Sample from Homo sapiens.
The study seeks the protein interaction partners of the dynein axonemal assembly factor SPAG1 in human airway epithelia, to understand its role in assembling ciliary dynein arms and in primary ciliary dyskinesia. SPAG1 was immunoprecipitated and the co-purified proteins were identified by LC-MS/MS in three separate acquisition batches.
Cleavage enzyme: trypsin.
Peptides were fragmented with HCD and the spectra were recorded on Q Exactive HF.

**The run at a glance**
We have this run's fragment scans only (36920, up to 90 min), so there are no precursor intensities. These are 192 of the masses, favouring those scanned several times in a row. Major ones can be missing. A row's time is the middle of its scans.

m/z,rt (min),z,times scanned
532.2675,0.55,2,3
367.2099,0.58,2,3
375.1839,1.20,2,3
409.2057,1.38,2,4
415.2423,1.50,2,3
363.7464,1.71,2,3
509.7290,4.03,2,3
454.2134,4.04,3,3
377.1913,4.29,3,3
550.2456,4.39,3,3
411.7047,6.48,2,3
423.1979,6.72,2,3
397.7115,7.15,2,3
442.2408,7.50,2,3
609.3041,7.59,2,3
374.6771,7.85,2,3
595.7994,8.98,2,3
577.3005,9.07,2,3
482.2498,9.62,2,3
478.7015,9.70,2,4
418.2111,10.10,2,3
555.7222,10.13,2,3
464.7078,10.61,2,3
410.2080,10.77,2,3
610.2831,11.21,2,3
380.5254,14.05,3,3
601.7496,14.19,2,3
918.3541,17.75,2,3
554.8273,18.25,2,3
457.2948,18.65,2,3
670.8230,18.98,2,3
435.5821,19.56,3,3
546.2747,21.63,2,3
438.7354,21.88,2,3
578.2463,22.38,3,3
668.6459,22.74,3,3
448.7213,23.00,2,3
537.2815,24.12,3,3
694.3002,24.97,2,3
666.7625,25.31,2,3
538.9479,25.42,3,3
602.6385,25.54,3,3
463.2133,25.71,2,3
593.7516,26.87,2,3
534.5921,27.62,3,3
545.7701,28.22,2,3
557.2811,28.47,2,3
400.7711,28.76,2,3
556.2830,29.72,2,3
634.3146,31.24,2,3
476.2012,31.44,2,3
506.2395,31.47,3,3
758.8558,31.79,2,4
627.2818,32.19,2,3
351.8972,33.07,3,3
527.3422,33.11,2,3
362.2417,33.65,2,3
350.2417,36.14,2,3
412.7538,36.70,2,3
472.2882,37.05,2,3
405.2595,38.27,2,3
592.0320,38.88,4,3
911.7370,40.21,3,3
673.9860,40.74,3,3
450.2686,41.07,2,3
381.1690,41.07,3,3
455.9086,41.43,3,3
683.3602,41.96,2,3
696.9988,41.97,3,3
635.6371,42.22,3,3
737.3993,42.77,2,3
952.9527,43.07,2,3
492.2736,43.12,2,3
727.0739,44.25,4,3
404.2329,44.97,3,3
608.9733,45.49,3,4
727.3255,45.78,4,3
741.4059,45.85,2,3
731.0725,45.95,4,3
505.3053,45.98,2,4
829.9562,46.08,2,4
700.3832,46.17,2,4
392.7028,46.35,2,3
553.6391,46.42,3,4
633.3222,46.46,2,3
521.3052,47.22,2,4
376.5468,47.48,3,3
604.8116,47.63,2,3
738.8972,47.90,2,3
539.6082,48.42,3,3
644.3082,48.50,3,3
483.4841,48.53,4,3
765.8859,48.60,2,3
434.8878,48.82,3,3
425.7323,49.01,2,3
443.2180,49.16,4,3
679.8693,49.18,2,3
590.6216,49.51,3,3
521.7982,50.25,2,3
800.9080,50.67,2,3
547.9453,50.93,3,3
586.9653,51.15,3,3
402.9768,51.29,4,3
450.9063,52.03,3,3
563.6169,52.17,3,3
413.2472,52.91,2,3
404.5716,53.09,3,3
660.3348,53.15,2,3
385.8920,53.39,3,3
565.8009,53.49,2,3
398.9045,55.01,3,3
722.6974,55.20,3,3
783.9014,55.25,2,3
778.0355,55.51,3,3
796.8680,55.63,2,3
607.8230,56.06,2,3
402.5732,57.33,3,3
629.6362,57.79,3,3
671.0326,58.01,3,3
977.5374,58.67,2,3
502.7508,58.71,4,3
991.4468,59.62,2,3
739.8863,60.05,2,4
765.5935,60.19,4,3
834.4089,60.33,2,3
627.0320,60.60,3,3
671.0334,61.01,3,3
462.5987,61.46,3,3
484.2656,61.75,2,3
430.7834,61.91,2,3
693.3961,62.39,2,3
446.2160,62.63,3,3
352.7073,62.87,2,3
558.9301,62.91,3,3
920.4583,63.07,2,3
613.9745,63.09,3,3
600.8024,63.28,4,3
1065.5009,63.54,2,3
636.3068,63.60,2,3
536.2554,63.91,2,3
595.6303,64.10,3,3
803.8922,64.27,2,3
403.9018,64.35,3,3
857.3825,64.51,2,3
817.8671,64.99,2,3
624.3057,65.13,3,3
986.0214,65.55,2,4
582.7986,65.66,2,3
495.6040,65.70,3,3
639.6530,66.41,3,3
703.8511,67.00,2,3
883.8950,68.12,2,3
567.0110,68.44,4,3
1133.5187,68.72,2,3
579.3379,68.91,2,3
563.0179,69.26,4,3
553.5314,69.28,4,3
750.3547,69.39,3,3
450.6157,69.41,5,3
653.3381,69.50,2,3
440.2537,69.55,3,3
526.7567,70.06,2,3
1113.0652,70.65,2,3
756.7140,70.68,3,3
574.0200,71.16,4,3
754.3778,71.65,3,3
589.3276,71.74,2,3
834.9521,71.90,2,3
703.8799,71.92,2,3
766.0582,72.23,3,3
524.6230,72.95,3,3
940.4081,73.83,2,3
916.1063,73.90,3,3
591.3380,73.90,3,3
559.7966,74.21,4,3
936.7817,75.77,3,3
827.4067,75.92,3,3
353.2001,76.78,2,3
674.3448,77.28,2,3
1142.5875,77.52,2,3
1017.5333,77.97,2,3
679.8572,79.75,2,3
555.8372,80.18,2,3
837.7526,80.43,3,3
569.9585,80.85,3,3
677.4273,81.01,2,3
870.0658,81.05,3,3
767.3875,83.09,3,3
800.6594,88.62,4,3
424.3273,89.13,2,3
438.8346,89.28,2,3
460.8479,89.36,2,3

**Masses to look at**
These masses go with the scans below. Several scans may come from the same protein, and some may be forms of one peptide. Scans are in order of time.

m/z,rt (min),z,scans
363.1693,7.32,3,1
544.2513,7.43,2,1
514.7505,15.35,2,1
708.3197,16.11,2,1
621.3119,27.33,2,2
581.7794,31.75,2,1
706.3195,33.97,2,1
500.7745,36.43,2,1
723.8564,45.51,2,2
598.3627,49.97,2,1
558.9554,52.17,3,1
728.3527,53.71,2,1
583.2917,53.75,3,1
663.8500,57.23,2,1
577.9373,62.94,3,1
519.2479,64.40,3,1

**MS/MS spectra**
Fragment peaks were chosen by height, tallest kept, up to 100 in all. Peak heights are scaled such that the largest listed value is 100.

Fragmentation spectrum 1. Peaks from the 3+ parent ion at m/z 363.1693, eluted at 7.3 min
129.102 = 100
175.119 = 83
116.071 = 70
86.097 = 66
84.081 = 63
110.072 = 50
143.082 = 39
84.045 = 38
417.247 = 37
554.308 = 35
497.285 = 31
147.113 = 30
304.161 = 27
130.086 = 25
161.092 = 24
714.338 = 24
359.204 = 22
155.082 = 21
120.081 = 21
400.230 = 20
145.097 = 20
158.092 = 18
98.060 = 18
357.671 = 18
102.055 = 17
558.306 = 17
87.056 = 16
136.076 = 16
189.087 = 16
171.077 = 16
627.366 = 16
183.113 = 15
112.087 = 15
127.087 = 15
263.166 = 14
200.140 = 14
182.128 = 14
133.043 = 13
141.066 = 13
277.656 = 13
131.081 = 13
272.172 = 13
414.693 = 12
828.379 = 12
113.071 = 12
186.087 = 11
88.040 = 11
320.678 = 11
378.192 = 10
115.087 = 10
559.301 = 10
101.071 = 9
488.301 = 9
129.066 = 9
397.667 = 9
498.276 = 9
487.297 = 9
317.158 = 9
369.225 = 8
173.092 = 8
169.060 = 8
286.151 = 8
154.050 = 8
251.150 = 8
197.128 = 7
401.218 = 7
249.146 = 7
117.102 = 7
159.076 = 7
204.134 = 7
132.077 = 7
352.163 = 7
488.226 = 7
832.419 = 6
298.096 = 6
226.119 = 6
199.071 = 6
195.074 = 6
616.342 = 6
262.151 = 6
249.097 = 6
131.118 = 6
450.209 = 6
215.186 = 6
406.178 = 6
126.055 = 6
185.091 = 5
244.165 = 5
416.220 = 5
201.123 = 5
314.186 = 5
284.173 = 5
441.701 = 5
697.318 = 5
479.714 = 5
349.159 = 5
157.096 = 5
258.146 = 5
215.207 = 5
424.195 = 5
Matches:
#1 STANC(+57.02)HLER: 0.99
Fragment annotation: 175.119 y1 | 304.161 y2 | 417.247 y3 | 554.308 y4 | 277.656 y4++ | 714.338 y5 | 357.671 y5++ | 828.379 y6 | 414.693 y6++ | 450.209 y7++ | 189.087 b2 | 158.092 y1-NH3 | 286.151 y2-H2O | 349.159 y5-NH3++ | 406.178 y6-NH3++ | 441.701 y7-NH3++ | 171.077 b2-H2O | 161.092 a2 | 84.045 immonium E-H2O | 86.097 immonium L/I | 87.056 immonium N | 102.055 immonium E | 110.072 immonium H | 112.087 immonium R-NH3 | 133.043 immonium C(cam)

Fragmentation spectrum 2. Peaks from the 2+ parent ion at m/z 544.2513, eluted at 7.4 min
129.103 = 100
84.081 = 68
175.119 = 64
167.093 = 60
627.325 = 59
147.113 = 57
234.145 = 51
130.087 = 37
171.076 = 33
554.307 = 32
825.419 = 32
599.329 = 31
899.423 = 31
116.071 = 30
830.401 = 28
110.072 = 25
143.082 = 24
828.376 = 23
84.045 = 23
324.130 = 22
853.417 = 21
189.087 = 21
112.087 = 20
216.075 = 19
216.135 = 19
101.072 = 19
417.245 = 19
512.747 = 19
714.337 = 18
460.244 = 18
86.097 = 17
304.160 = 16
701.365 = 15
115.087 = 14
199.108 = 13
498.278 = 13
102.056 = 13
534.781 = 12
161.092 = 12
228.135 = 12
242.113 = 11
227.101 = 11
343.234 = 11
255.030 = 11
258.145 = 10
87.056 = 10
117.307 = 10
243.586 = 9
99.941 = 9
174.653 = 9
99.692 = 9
The same neutral mass as scan 1, at another charge and at about the same time. Recurring here: that scan's b2, y1, y2, y3, y4, y5 and y6.
Matches:
#1 STANC(+57.02)HLER: 0.99
Fragment annotation: 175.119 y1 | 304.160 y2 | 417.245 y3 | 554.307 y4 | 714.337 y5 | 828.376 y6 | 899.423 y7 | 189.087 b2 | 171.076 b2-H2O | 242.113 b3-H2O | 161.092 a2 | 84.045 immonium E-H2O | 86.097 immonium L/I | 87.056 immonium N | 102.056 immonium E | 110.072 immonium H | 112.087 immonium R-NH3

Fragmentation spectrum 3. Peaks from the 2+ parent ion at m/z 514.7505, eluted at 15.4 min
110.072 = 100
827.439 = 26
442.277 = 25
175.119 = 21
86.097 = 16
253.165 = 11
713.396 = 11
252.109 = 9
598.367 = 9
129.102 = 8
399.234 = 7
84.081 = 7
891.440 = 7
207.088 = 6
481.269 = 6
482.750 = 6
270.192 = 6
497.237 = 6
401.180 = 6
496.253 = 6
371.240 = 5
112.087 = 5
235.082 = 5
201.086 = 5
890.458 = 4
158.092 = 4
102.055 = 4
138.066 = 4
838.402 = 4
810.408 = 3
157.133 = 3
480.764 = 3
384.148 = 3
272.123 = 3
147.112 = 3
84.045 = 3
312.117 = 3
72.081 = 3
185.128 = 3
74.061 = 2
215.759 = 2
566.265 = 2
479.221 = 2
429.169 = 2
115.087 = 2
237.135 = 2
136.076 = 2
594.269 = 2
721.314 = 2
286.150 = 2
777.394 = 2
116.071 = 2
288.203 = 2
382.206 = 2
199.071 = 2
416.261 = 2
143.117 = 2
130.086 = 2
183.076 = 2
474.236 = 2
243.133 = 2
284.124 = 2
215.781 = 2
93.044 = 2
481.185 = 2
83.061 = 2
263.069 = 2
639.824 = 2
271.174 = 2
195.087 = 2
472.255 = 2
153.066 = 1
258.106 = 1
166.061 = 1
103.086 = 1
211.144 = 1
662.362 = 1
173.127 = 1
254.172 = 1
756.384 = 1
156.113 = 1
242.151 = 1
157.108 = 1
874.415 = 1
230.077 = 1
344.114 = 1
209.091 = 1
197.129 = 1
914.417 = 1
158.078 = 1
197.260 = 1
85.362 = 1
Matches:
#1 HNDNIM(+15.99)LR: 0.99
Fragment annotation: 175.119 y1 | 288.203 y2 | 662.362 y5 | 777.394 y6 | 891.440 y7 | 252.109 b2 | 481.185 b4 | 594.269 b5 | 157.108 y1-H2O | 158.092 y1-NH3 | 270.192 y2-H2O | 271.174 y2-NH3 | 371.240 y3-CH4SO | 598.367 y5-CH4SO | 713.396 y6-CH4SO | 827.439 y7-CH4SO | 874.415 y7-NH3 | 235.082 b2-NH3 | 566.265 a5 | 482.750 precursor-CH4SO++ | 86.097 immonium L/I | 110.072 immonium H | 112.087 immonium R-NH3

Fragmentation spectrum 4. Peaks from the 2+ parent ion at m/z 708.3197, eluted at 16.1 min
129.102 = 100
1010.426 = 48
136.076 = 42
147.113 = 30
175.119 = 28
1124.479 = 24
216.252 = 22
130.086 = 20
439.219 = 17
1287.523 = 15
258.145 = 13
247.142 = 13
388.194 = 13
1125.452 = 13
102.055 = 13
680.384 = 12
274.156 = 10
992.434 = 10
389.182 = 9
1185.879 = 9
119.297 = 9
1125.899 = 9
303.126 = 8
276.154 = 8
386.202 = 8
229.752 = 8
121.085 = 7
Matches:
#1 KYNPSEEEYEK: 0.99
Fragment annotation: 147.113 y1 | 276.154 y2 | 439.219 y3 | 1010.426 y8 | 1124.479 y9 | 1287.523 y10 | 129.102 y1-H2O | 130.086 y1-NH3 | 258.145 y2-H2O | 992.434 y8-H2O | 274.156 b2-H2O | 388.194 b3-H2O | 389.182 b3-NH3 | 102.055 immonium E | 136.076 immonium Y

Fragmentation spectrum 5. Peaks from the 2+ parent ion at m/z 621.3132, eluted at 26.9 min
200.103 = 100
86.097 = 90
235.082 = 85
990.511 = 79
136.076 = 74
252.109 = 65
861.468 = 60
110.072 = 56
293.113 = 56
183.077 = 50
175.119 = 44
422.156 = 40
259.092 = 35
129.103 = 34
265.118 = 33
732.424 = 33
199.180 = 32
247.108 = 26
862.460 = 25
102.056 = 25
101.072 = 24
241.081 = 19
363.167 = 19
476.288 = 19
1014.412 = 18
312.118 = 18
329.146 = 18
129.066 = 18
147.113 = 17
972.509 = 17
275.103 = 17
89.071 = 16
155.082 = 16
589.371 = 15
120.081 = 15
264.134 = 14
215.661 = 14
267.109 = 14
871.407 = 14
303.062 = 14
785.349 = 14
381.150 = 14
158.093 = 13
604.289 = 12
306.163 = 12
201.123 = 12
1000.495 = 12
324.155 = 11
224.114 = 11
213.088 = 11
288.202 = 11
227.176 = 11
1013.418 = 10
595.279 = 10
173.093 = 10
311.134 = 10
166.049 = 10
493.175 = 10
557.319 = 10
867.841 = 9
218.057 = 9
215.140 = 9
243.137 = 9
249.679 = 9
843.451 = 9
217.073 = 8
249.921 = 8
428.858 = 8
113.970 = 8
Matches:
#1 NHEEE(+14.02)ISTLR: 0.90
Fragment annotation: 175.119 y1 | 288.202 y2 | 476.288 y4 | 589.371 y5 | 732.424 y6 | 861.468 y7 | 990.511 y8 | 252.109 b2 | 381.150 b3 | 158.093 y1-NH3 | 843.451 y7-H2O | 972.509 y8-H2O | 235.082 b2-NH3 | 224.114 a2 | 86.097 immonium L/I | 102.056 immonium E | 110.072 immonium H

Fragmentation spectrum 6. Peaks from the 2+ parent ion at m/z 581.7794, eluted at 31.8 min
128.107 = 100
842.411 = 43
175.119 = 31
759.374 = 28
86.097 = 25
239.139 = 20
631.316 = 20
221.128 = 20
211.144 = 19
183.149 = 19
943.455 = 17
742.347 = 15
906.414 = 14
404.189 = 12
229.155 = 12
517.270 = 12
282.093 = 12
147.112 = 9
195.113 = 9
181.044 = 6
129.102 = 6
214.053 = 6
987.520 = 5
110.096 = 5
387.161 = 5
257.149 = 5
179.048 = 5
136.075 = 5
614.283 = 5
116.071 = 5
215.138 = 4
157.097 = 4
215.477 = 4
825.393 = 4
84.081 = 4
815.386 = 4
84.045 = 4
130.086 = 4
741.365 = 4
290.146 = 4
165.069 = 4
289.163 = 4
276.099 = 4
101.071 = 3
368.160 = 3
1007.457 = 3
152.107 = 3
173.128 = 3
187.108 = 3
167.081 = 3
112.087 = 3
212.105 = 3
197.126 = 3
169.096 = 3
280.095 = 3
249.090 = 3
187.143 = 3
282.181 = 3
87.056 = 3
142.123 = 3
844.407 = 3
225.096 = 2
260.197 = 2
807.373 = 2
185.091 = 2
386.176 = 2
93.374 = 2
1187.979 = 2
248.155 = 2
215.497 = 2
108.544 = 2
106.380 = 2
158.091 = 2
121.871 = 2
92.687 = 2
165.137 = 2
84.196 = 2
Matches:
#1 (+42.01)-ITM(+15.99)QNLNDR: 0.45
#2 (+42.01)-LTM(+15.99)QNLNDR: 0.45
Mass alone cannot separate the I and L versions.
Fragment annotation (first sequence): 175.119 y1 | 290.146 y2 | 517.270 y4 | 631.316 y5 | 906.414 y7 | 1007.457 y8 | 257.149 b2 | 404.189 b3 | 759.374 b6 | 158.091 y1-NH3 | 387.161 y3-NH3 | 614.283 y5-NH3 | 842.411 y7-CH4SO | 943.455 y8-CH4SO | 239.139 b2-H2O | 386.176 b3-H2O | 741.365 b6-H2O | 742.347 b6-NH3 | 128.107 a1 | 229.155 a2 | 249.090 int. TM(+15.99) | 276.099 int. M(+15.99)Q | 84.045 immonium Q-NH3 | 86.097 immonium L/I | 87.056 immonium N | 101.071 immonium Q | 112.087 immonium R-NH3

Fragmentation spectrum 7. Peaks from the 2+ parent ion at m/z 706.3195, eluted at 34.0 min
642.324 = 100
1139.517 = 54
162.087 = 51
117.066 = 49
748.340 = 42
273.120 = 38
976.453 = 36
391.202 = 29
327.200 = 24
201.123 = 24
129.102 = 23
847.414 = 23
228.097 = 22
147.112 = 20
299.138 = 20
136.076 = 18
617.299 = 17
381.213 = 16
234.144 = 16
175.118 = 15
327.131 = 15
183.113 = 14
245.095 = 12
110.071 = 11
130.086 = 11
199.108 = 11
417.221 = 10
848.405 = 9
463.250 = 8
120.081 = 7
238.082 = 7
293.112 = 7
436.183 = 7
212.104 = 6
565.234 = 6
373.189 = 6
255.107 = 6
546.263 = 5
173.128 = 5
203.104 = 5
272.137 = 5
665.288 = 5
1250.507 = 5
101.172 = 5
Matches:
#1 (+57.02)-SQYEVMAEQNR: 0.70
Fragment annotation: 175.118 y1 | 417.221 y3 | 546.263 y4 | 617.299 y5 | 748.340 y6 | 847.414 y7 | 976.453 y8 | 1139.517 y9 | 273.120 b2 | 436.183 b3 | 272.137 y2-NH3 | 255.107 b2-H2O | 117.066 a1 | 293.112 int. YE | 136.076 immonium Y

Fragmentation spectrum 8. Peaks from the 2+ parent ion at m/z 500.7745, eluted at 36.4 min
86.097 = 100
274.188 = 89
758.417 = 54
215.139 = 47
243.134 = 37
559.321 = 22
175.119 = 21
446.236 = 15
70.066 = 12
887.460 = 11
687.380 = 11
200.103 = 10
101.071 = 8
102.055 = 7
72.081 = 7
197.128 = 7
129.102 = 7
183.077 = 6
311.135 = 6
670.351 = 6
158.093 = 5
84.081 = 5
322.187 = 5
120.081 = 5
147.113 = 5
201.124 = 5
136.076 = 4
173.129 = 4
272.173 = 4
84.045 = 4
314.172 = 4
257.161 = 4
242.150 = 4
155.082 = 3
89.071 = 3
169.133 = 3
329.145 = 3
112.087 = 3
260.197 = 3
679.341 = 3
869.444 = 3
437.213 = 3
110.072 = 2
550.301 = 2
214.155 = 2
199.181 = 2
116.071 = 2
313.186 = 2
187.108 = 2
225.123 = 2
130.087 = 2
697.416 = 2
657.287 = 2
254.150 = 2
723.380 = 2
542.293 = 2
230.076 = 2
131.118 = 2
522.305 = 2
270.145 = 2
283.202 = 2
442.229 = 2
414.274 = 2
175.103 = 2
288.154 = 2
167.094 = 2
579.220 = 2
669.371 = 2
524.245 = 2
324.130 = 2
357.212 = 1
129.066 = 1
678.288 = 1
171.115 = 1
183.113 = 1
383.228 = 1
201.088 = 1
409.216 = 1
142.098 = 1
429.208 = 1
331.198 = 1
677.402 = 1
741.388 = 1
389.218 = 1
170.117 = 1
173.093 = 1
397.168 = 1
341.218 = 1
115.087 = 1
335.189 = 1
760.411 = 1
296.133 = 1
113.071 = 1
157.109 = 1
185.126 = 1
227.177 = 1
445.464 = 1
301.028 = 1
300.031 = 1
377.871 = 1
Matches:
#1 IEAQLGDVR: 0.99
Fragment annotation: 175.119 y1 | 274.188 y2 | 389.218 y3 | 446.236 y4 | 559.321 y5 | 687.380 y6 | 758.417 y7 | 887.460 y8 | 243.134 b2 | 314.172 b3 | 442.229 b4 | 157.109 y1-H2O | 158.093 y1-NH3 | 257.161 y2-NH3 | 429.208 y4-NH3 | 542.293 y5-NH3 | 669.371 y6-H2O | 670.351 y6-NH3 | 335.189 y6-H2O++ | 741.388 y7-NH3 | 869.444 y8-H2O | 225.123 b2-H2O | 215.139 a2 | 171.115 int. LG | 173.093 int. EA-CO | 183.077 int. EA-H2O | 200.103 int. AQ | 201.088 int. EA | 214.155 int. QL-CO | 242.150 int. QL | 311.135 int. EAQ-H2O | 313.186 int. AQL | 329.145 int. EAQ | 72.081 immonium V | 84.045 immonium E-H2O | 86.097 immonium L/I | 101.071 immonium Q | 102.055 immonium E | 112.087 immonium R-NH3

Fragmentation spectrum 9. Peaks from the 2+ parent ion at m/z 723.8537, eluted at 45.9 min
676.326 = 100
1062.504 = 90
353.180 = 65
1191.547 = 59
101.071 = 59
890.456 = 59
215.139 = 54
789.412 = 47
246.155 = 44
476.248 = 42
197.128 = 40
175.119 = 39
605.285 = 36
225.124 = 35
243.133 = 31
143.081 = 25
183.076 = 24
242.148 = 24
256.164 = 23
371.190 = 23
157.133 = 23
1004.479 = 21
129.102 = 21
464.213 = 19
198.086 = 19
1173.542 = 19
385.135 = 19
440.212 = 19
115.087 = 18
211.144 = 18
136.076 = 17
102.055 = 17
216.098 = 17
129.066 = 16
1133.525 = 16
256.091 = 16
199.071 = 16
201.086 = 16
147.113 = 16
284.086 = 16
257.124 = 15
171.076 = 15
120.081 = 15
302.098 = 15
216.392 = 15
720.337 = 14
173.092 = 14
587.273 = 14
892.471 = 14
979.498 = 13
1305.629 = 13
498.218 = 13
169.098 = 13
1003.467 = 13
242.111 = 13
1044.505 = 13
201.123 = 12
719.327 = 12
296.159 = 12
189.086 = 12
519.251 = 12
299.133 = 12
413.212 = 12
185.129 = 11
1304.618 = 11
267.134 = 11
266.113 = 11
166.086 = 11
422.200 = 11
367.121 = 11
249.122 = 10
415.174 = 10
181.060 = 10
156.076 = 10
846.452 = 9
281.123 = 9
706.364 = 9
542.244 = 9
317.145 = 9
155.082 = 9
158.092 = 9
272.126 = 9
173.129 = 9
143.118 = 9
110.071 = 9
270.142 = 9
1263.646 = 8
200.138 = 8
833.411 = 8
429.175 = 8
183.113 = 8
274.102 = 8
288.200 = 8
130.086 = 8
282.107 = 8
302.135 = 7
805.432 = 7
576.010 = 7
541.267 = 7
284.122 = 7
Matches:
#1 AALED(+57.02)TLAETEAR: 0.75
Fragment annotation: 175.119 y1 | 246.155 y2 | 476.248 y4 | 605.285 y5 | 676.326 y6 | 789.412 y7 | 890.456 y8 | 1062.504 y9 | 1191.547 y10 | 1304.618 y11 | 143.081 b2 | 256.164 b3 | 158.092 y1-NH3 | 587.273 y5-H2O | 1044.505 y9-H2O | 1173.542 y10-H2O | 115.087 a2 | 284.122 int. AET-H2O | 302.135 int. AET | 102.055 immonium E | 1305.629 y11 M+1

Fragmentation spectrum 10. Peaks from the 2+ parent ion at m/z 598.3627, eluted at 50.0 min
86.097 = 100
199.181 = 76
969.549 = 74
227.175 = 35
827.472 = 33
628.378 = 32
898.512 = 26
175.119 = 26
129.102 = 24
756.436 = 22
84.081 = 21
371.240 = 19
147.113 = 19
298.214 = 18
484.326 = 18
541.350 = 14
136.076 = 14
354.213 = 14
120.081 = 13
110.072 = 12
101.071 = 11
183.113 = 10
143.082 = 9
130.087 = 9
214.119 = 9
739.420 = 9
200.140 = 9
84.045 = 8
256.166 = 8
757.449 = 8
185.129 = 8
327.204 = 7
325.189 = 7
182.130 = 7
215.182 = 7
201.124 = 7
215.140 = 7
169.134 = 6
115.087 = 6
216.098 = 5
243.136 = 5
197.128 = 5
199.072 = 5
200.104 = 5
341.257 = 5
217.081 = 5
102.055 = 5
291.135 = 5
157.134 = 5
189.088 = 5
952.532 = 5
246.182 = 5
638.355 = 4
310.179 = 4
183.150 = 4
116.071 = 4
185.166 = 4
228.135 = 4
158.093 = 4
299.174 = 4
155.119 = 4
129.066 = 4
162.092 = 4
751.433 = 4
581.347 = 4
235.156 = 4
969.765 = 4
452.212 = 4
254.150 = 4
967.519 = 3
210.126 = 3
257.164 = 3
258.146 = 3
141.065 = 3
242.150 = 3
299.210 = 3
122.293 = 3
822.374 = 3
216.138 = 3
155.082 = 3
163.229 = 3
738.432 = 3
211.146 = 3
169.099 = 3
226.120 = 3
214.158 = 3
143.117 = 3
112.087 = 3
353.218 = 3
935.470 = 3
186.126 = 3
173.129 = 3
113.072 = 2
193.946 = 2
Matches:
#1 LIAAAQSGLPVR: 0.99
Fragment annotation: 175.119 y1 | 371.240 y3 | 484.326 y4 | 541.350 y5 | 628.378 y6 | 756.436 y7 | 827.472 y8 | 898.512 y9 | 969.549 y10 | 227.175 b2 | 298.214 b3 | 158.093 y1-NH3 | 257.164 y2-NH3 | 354.213 y3-NH3 | 738.432 y7-H2O | 739.420 y7-NH3 | 952.532 y10-NH3 | 638.355 b7-NH3 | 199.181 a2 | 115.087 int. AA-CO | 143.082 int. AA | 157.134 int. IA-CO | 169.134 int. PV-CO | 183.150 int. LP-CO | 185.129 int. IA | 197.128 int. PV | 200.104 int. AQ | 211.146 int. LP | 214.119 int. AAA | 216.098 int. QS | 256.166 int. IAA | 258.146 int. SGL | 327.204 int. IAAA | 84.045 immonium Q-NH3 | 86.097 immonium L/I | 101.071 immonium Q | 112.087 immonium R-NH3

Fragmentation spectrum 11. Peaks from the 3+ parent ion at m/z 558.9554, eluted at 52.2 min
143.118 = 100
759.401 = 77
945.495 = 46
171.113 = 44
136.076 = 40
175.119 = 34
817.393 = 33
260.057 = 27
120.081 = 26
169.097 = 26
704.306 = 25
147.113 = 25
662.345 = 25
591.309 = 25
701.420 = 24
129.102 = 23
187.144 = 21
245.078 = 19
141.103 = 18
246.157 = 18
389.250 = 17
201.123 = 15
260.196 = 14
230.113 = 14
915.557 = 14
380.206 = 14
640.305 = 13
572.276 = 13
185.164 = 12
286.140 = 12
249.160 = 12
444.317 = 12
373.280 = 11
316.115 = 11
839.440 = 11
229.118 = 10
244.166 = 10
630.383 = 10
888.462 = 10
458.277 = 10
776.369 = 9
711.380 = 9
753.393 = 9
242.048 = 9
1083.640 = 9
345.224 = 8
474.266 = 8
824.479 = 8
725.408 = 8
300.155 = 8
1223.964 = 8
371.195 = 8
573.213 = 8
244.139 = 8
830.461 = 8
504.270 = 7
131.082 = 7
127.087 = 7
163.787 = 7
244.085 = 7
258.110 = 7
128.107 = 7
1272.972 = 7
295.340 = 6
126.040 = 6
Matches:
#1 DRGM(+15.99)VELVPASDTLR: 0.99
Fragment annotation: 175.119 y1 | 389.250 y3 | 504.270 y4 | 591.309 y5 | 662.345 y6 | 759.401 y7 | 380.206 y7++ | 704.306 b6 | 817.393 b7 | 371.195 y7-H2O++ | 640.305 b6-CH4SO | 753.393 b7-CH4SO | 244.139 a2

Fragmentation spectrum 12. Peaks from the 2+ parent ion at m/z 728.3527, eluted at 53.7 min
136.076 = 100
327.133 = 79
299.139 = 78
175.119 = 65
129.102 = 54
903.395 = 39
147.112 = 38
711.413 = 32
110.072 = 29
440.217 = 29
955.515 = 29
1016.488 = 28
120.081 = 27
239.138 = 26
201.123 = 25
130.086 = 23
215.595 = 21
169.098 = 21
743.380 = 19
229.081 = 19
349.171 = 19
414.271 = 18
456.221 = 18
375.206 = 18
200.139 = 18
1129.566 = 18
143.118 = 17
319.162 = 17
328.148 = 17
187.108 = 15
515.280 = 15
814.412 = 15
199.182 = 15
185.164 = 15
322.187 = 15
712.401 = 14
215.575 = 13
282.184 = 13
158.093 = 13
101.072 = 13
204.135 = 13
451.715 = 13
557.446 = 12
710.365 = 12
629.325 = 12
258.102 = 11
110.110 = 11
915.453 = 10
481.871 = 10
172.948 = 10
Matches:
#1 YYLIC(+57.02)SLSHN(+0.98)GK: 0.99
Fragment annotation: 147.112 y1 | 204.135 y2 | 319.162 y3 | 456.221 y4 | 743.380 y7 | 903.395 y8 | 1016.488 y9 | 1129.566 y10 | 327.133 b2 | 440.217 b3 | 129.102 y1-H2O | 130.086 y1-NH3 | 187.108 y2-NH3 | 299.139 a2 | 201.123 int. SL | 110.072 immonium H | 136.076 immonium Y

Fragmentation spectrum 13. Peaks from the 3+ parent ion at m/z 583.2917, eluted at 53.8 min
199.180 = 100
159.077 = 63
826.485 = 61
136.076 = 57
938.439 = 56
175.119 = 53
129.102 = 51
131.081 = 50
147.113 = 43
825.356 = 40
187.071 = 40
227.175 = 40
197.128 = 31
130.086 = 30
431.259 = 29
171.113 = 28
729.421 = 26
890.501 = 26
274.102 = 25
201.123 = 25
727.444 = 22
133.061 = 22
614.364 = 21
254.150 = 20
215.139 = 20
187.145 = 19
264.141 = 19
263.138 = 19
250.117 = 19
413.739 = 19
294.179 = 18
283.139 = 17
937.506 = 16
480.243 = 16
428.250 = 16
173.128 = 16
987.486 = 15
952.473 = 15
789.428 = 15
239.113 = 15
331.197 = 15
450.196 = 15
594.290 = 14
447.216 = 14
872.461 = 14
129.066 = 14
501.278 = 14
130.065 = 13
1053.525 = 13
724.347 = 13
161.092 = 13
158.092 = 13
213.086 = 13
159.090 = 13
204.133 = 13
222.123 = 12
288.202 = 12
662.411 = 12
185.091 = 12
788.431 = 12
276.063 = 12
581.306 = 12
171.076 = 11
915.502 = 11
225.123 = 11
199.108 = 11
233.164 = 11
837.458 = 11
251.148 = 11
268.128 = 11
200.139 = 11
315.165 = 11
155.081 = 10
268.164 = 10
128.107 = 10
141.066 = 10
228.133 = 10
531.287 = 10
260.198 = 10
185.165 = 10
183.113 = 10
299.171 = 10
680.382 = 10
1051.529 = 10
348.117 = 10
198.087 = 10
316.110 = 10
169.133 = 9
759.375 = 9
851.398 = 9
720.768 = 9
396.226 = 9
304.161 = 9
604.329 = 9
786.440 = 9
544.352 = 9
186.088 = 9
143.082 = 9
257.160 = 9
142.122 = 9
Matches:
#1 SADAGSFSPTPGQIGGAVK isolated at M+1: 0.80
Fragment annotation: 147.113 y1 | 431.259 y5 | 544.352 y6 | 729.421 y8 | 826.485 y9 | 413.739 y9++ | 159.077 b2 | 274.102 b3 | 129.102 y1-H2O | 130.086 y1-NH3 | 141.066 b2-H2O | 131.081 a2

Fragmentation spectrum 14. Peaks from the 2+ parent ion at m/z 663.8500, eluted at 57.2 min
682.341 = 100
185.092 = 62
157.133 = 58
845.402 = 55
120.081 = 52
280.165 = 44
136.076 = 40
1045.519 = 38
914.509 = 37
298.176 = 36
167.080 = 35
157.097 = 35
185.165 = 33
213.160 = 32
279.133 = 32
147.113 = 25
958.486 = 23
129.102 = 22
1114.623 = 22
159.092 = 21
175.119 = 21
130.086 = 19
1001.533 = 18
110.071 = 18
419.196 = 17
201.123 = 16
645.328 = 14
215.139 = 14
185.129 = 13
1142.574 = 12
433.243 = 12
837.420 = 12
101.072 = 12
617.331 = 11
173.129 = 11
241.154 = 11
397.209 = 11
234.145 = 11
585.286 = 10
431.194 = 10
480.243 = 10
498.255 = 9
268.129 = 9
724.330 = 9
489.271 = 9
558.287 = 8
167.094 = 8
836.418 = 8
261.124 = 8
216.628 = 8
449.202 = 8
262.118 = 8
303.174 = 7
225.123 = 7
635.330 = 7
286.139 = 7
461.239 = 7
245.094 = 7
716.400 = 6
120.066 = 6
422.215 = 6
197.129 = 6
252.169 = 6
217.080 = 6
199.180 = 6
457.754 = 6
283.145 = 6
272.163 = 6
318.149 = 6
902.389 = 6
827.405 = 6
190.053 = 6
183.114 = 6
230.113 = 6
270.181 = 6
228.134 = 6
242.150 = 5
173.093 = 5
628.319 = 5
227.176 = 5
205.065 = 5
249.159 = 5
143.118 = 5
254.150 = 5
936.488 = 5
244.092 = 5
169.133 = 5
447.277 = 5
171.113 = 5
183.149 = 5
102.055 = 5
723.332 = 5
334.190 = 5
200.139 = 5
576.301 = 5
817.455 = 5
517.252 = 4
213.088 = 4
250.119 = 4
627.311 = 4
Matches:
#1 ALPSIYPSTYSK: 0.99
Fragment annotation: 147.113 y1 | 234.145 y2 | 397.209 y3 | 498.255 y4 | 585.286 y5 | 682.341 y6 | 845.402 y7 | 958.486 y8 | 1045.519 y9 | 1142.574 y10 | 185.129 b2 | 129.102 y1-H2O | 130.086 y1-NH3 | 480.243 y4-H2O | 157.133 a2 | 268.129 int. PST-H2O | 280.165 int. LPS-H2O | 286.139 int. PST | 298.176 int. LPS | 449.202 int. YPST | 461.239 int. PSIY | 645.328 int. PSIYPS | 136.076 immonium Y

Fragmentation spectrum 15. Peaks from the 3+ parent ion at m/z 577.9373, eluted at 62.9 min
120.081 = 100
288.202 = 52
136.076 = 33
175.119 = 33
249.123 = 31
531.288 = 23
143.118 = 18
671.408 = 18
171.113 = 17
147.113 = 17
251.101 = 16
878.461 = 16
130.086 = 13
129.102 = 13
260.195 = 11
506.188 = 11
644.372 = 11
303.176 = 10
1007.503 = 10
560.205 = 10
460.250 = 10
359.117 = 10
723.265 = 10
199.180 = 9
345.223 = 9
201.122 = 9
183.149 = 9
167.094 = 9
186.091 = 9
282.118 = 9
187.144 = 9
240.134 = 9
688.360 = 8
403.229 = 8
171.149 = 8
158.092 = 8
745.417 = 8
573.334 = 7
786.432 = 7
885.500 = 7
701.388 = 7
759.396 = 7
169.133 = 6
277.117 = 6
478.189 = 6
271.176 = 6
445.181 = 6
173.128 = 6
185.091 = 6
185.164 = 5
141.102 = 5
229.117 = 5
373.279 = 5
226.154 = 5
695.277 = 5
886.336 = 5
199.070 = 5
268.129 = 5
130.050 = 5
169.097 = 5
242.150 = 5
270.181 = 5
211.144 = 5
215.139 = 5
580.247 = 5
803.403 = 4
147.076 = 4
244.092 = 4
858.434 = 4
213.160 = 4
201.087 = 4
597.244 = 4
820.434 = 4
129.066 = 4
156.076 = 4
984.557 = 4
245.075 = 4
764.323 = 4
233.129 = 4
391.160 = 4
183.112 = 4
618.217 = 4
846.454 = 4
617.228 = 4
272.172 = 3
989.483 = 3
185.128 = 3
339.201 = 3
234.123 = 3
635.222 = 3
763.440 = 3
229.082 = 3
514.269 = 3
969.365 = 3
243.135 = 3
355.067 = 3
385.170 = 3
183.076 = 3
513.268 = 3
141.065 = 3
Matches:
#1 (+57.02)-DYSHYYTTIQDLR: 0.35
#2 DYSH(+57.02)YYTTIQDLR: 0.30
#3 D(+57.02)YSHYYTTIQDLR: 0.05
Localization is not certain.
Fragment annotation (first sequence): 175.119 y1 | 288.202 y2 | 403.229 y3 | 531.288 y4 | 644.372 y5 | 745.417 y6 | 560.205 b4 | 723.265 b5 | 886.336 b6 | 158.092 y1-NH3 | 271.176 y2-NH3 | 969.365 b7-H2O | 695.277 a5 | 136.076 immonium Y

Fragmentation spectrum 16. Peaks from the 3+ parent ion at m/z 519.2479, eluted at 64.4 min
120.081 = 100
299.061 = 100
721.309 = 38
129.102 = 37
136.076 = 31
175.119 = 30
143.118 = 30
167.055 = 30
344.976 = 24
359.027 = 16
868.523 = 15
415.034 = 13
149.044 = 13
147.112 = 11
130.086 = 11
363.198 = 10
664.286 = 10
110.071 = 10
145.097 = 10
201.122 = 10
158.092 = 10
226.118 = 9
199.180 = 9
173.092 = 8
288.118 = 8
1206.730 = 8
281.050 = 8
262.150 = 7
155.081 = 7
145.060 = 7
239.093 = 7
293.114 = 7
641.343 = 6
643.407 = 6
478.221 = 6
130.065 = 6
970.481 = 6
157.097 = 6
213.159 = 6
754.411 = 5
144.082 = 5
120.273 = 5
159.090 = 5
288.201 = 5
Matches:
#1 TADVTSLFGGEDTSR: 0.99
Fragment annotation: 175.119 y1 | 262.150 y2 | 363.198 y3 | 478.221 y4 | 664.286 y6 | 721.309 y7 | 173.092 b2 | 288.118 b3 | 158.092 y1-NH3 | 155.081 b2-H2O | 145.097 a2 | 120.081 immonium F

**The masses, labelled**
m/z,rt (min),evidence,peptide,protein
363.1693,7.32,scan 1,STANC(+57.02)HLER,PIK3C2A
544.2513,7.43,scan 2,STANC(+57.02)HLER,PIK3C2A
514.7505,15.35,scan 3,HNDNIM(+15.99)LR,PIK3C2A
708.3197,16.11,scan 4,KYNPSEEEYEK,PIK3C2A
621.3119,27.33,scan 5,NHEEE(+14.02)ISTLR,KRT19 (or a close relative)
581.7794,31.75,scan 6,(+42.01)-ITM(+15.99)QNLNDR (I or L uncertain),KRT19 (or a close relative)
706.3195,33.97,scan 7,(+57.02)-SQYEVMAEQNR (uncertain),"KRT19 (or a close relative), if the peptide is right"
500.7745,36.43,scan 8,IEAQLGDVR,KRT19 (or a close relative)
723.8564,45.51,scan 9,AALED(+57.02)TLAETEAR (uncertain),"KRT19 (or a close relative), if the peptide is right"
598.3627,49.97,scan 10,LIAAAQSGLPVR,REPS2
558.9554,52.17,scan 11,DRGM(+15.99)VELVPASDTLR,PIK3C2A
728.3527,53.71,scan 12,YYLIC(+57.02)SLSHN(+0.98)GK,PIK3C2A
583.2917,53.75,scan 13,SADAGSFSPTPGQIGGAVK isolated at M+1 (uncertain),"PIK3C2A, if the peptide is right"
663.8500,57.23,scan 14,ALPSIYPSTYSK,PIK3C2A
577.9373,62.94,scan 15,(+57.02)-DYSHYYTTIQDLR (only a guess),"KRT19 (or a close relative), if the peptide is right"
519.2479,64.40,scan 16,TADVTSLFGGEDTSR,PIK3C2A

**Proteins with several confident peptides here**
- Scans 1, 2, 3, 4, 11, 12, 14 and 16: 7 peptides of Phosphatidylinositol 4-phosphate 3-kinase C2 domain-containing subunit alpha (PIK3C2A, O00443). These scans cover residues 153-164, 313-321, 614-628, 707-718, 1180-1194, 1217-1227 and 1252-1259 of its 1686 residues. Scan 13 may belong here too.
- Scans 5, 6 and 8: 3 peptides of Keratin, type I cytoskeletal 19 (KRT19, P08727). These scans cover residues 82-90, 217-226 and 345-353 of its 400 residues. 1 of the peptides could also come from a close relative. Scans 7, 9 and 15 may belong here too.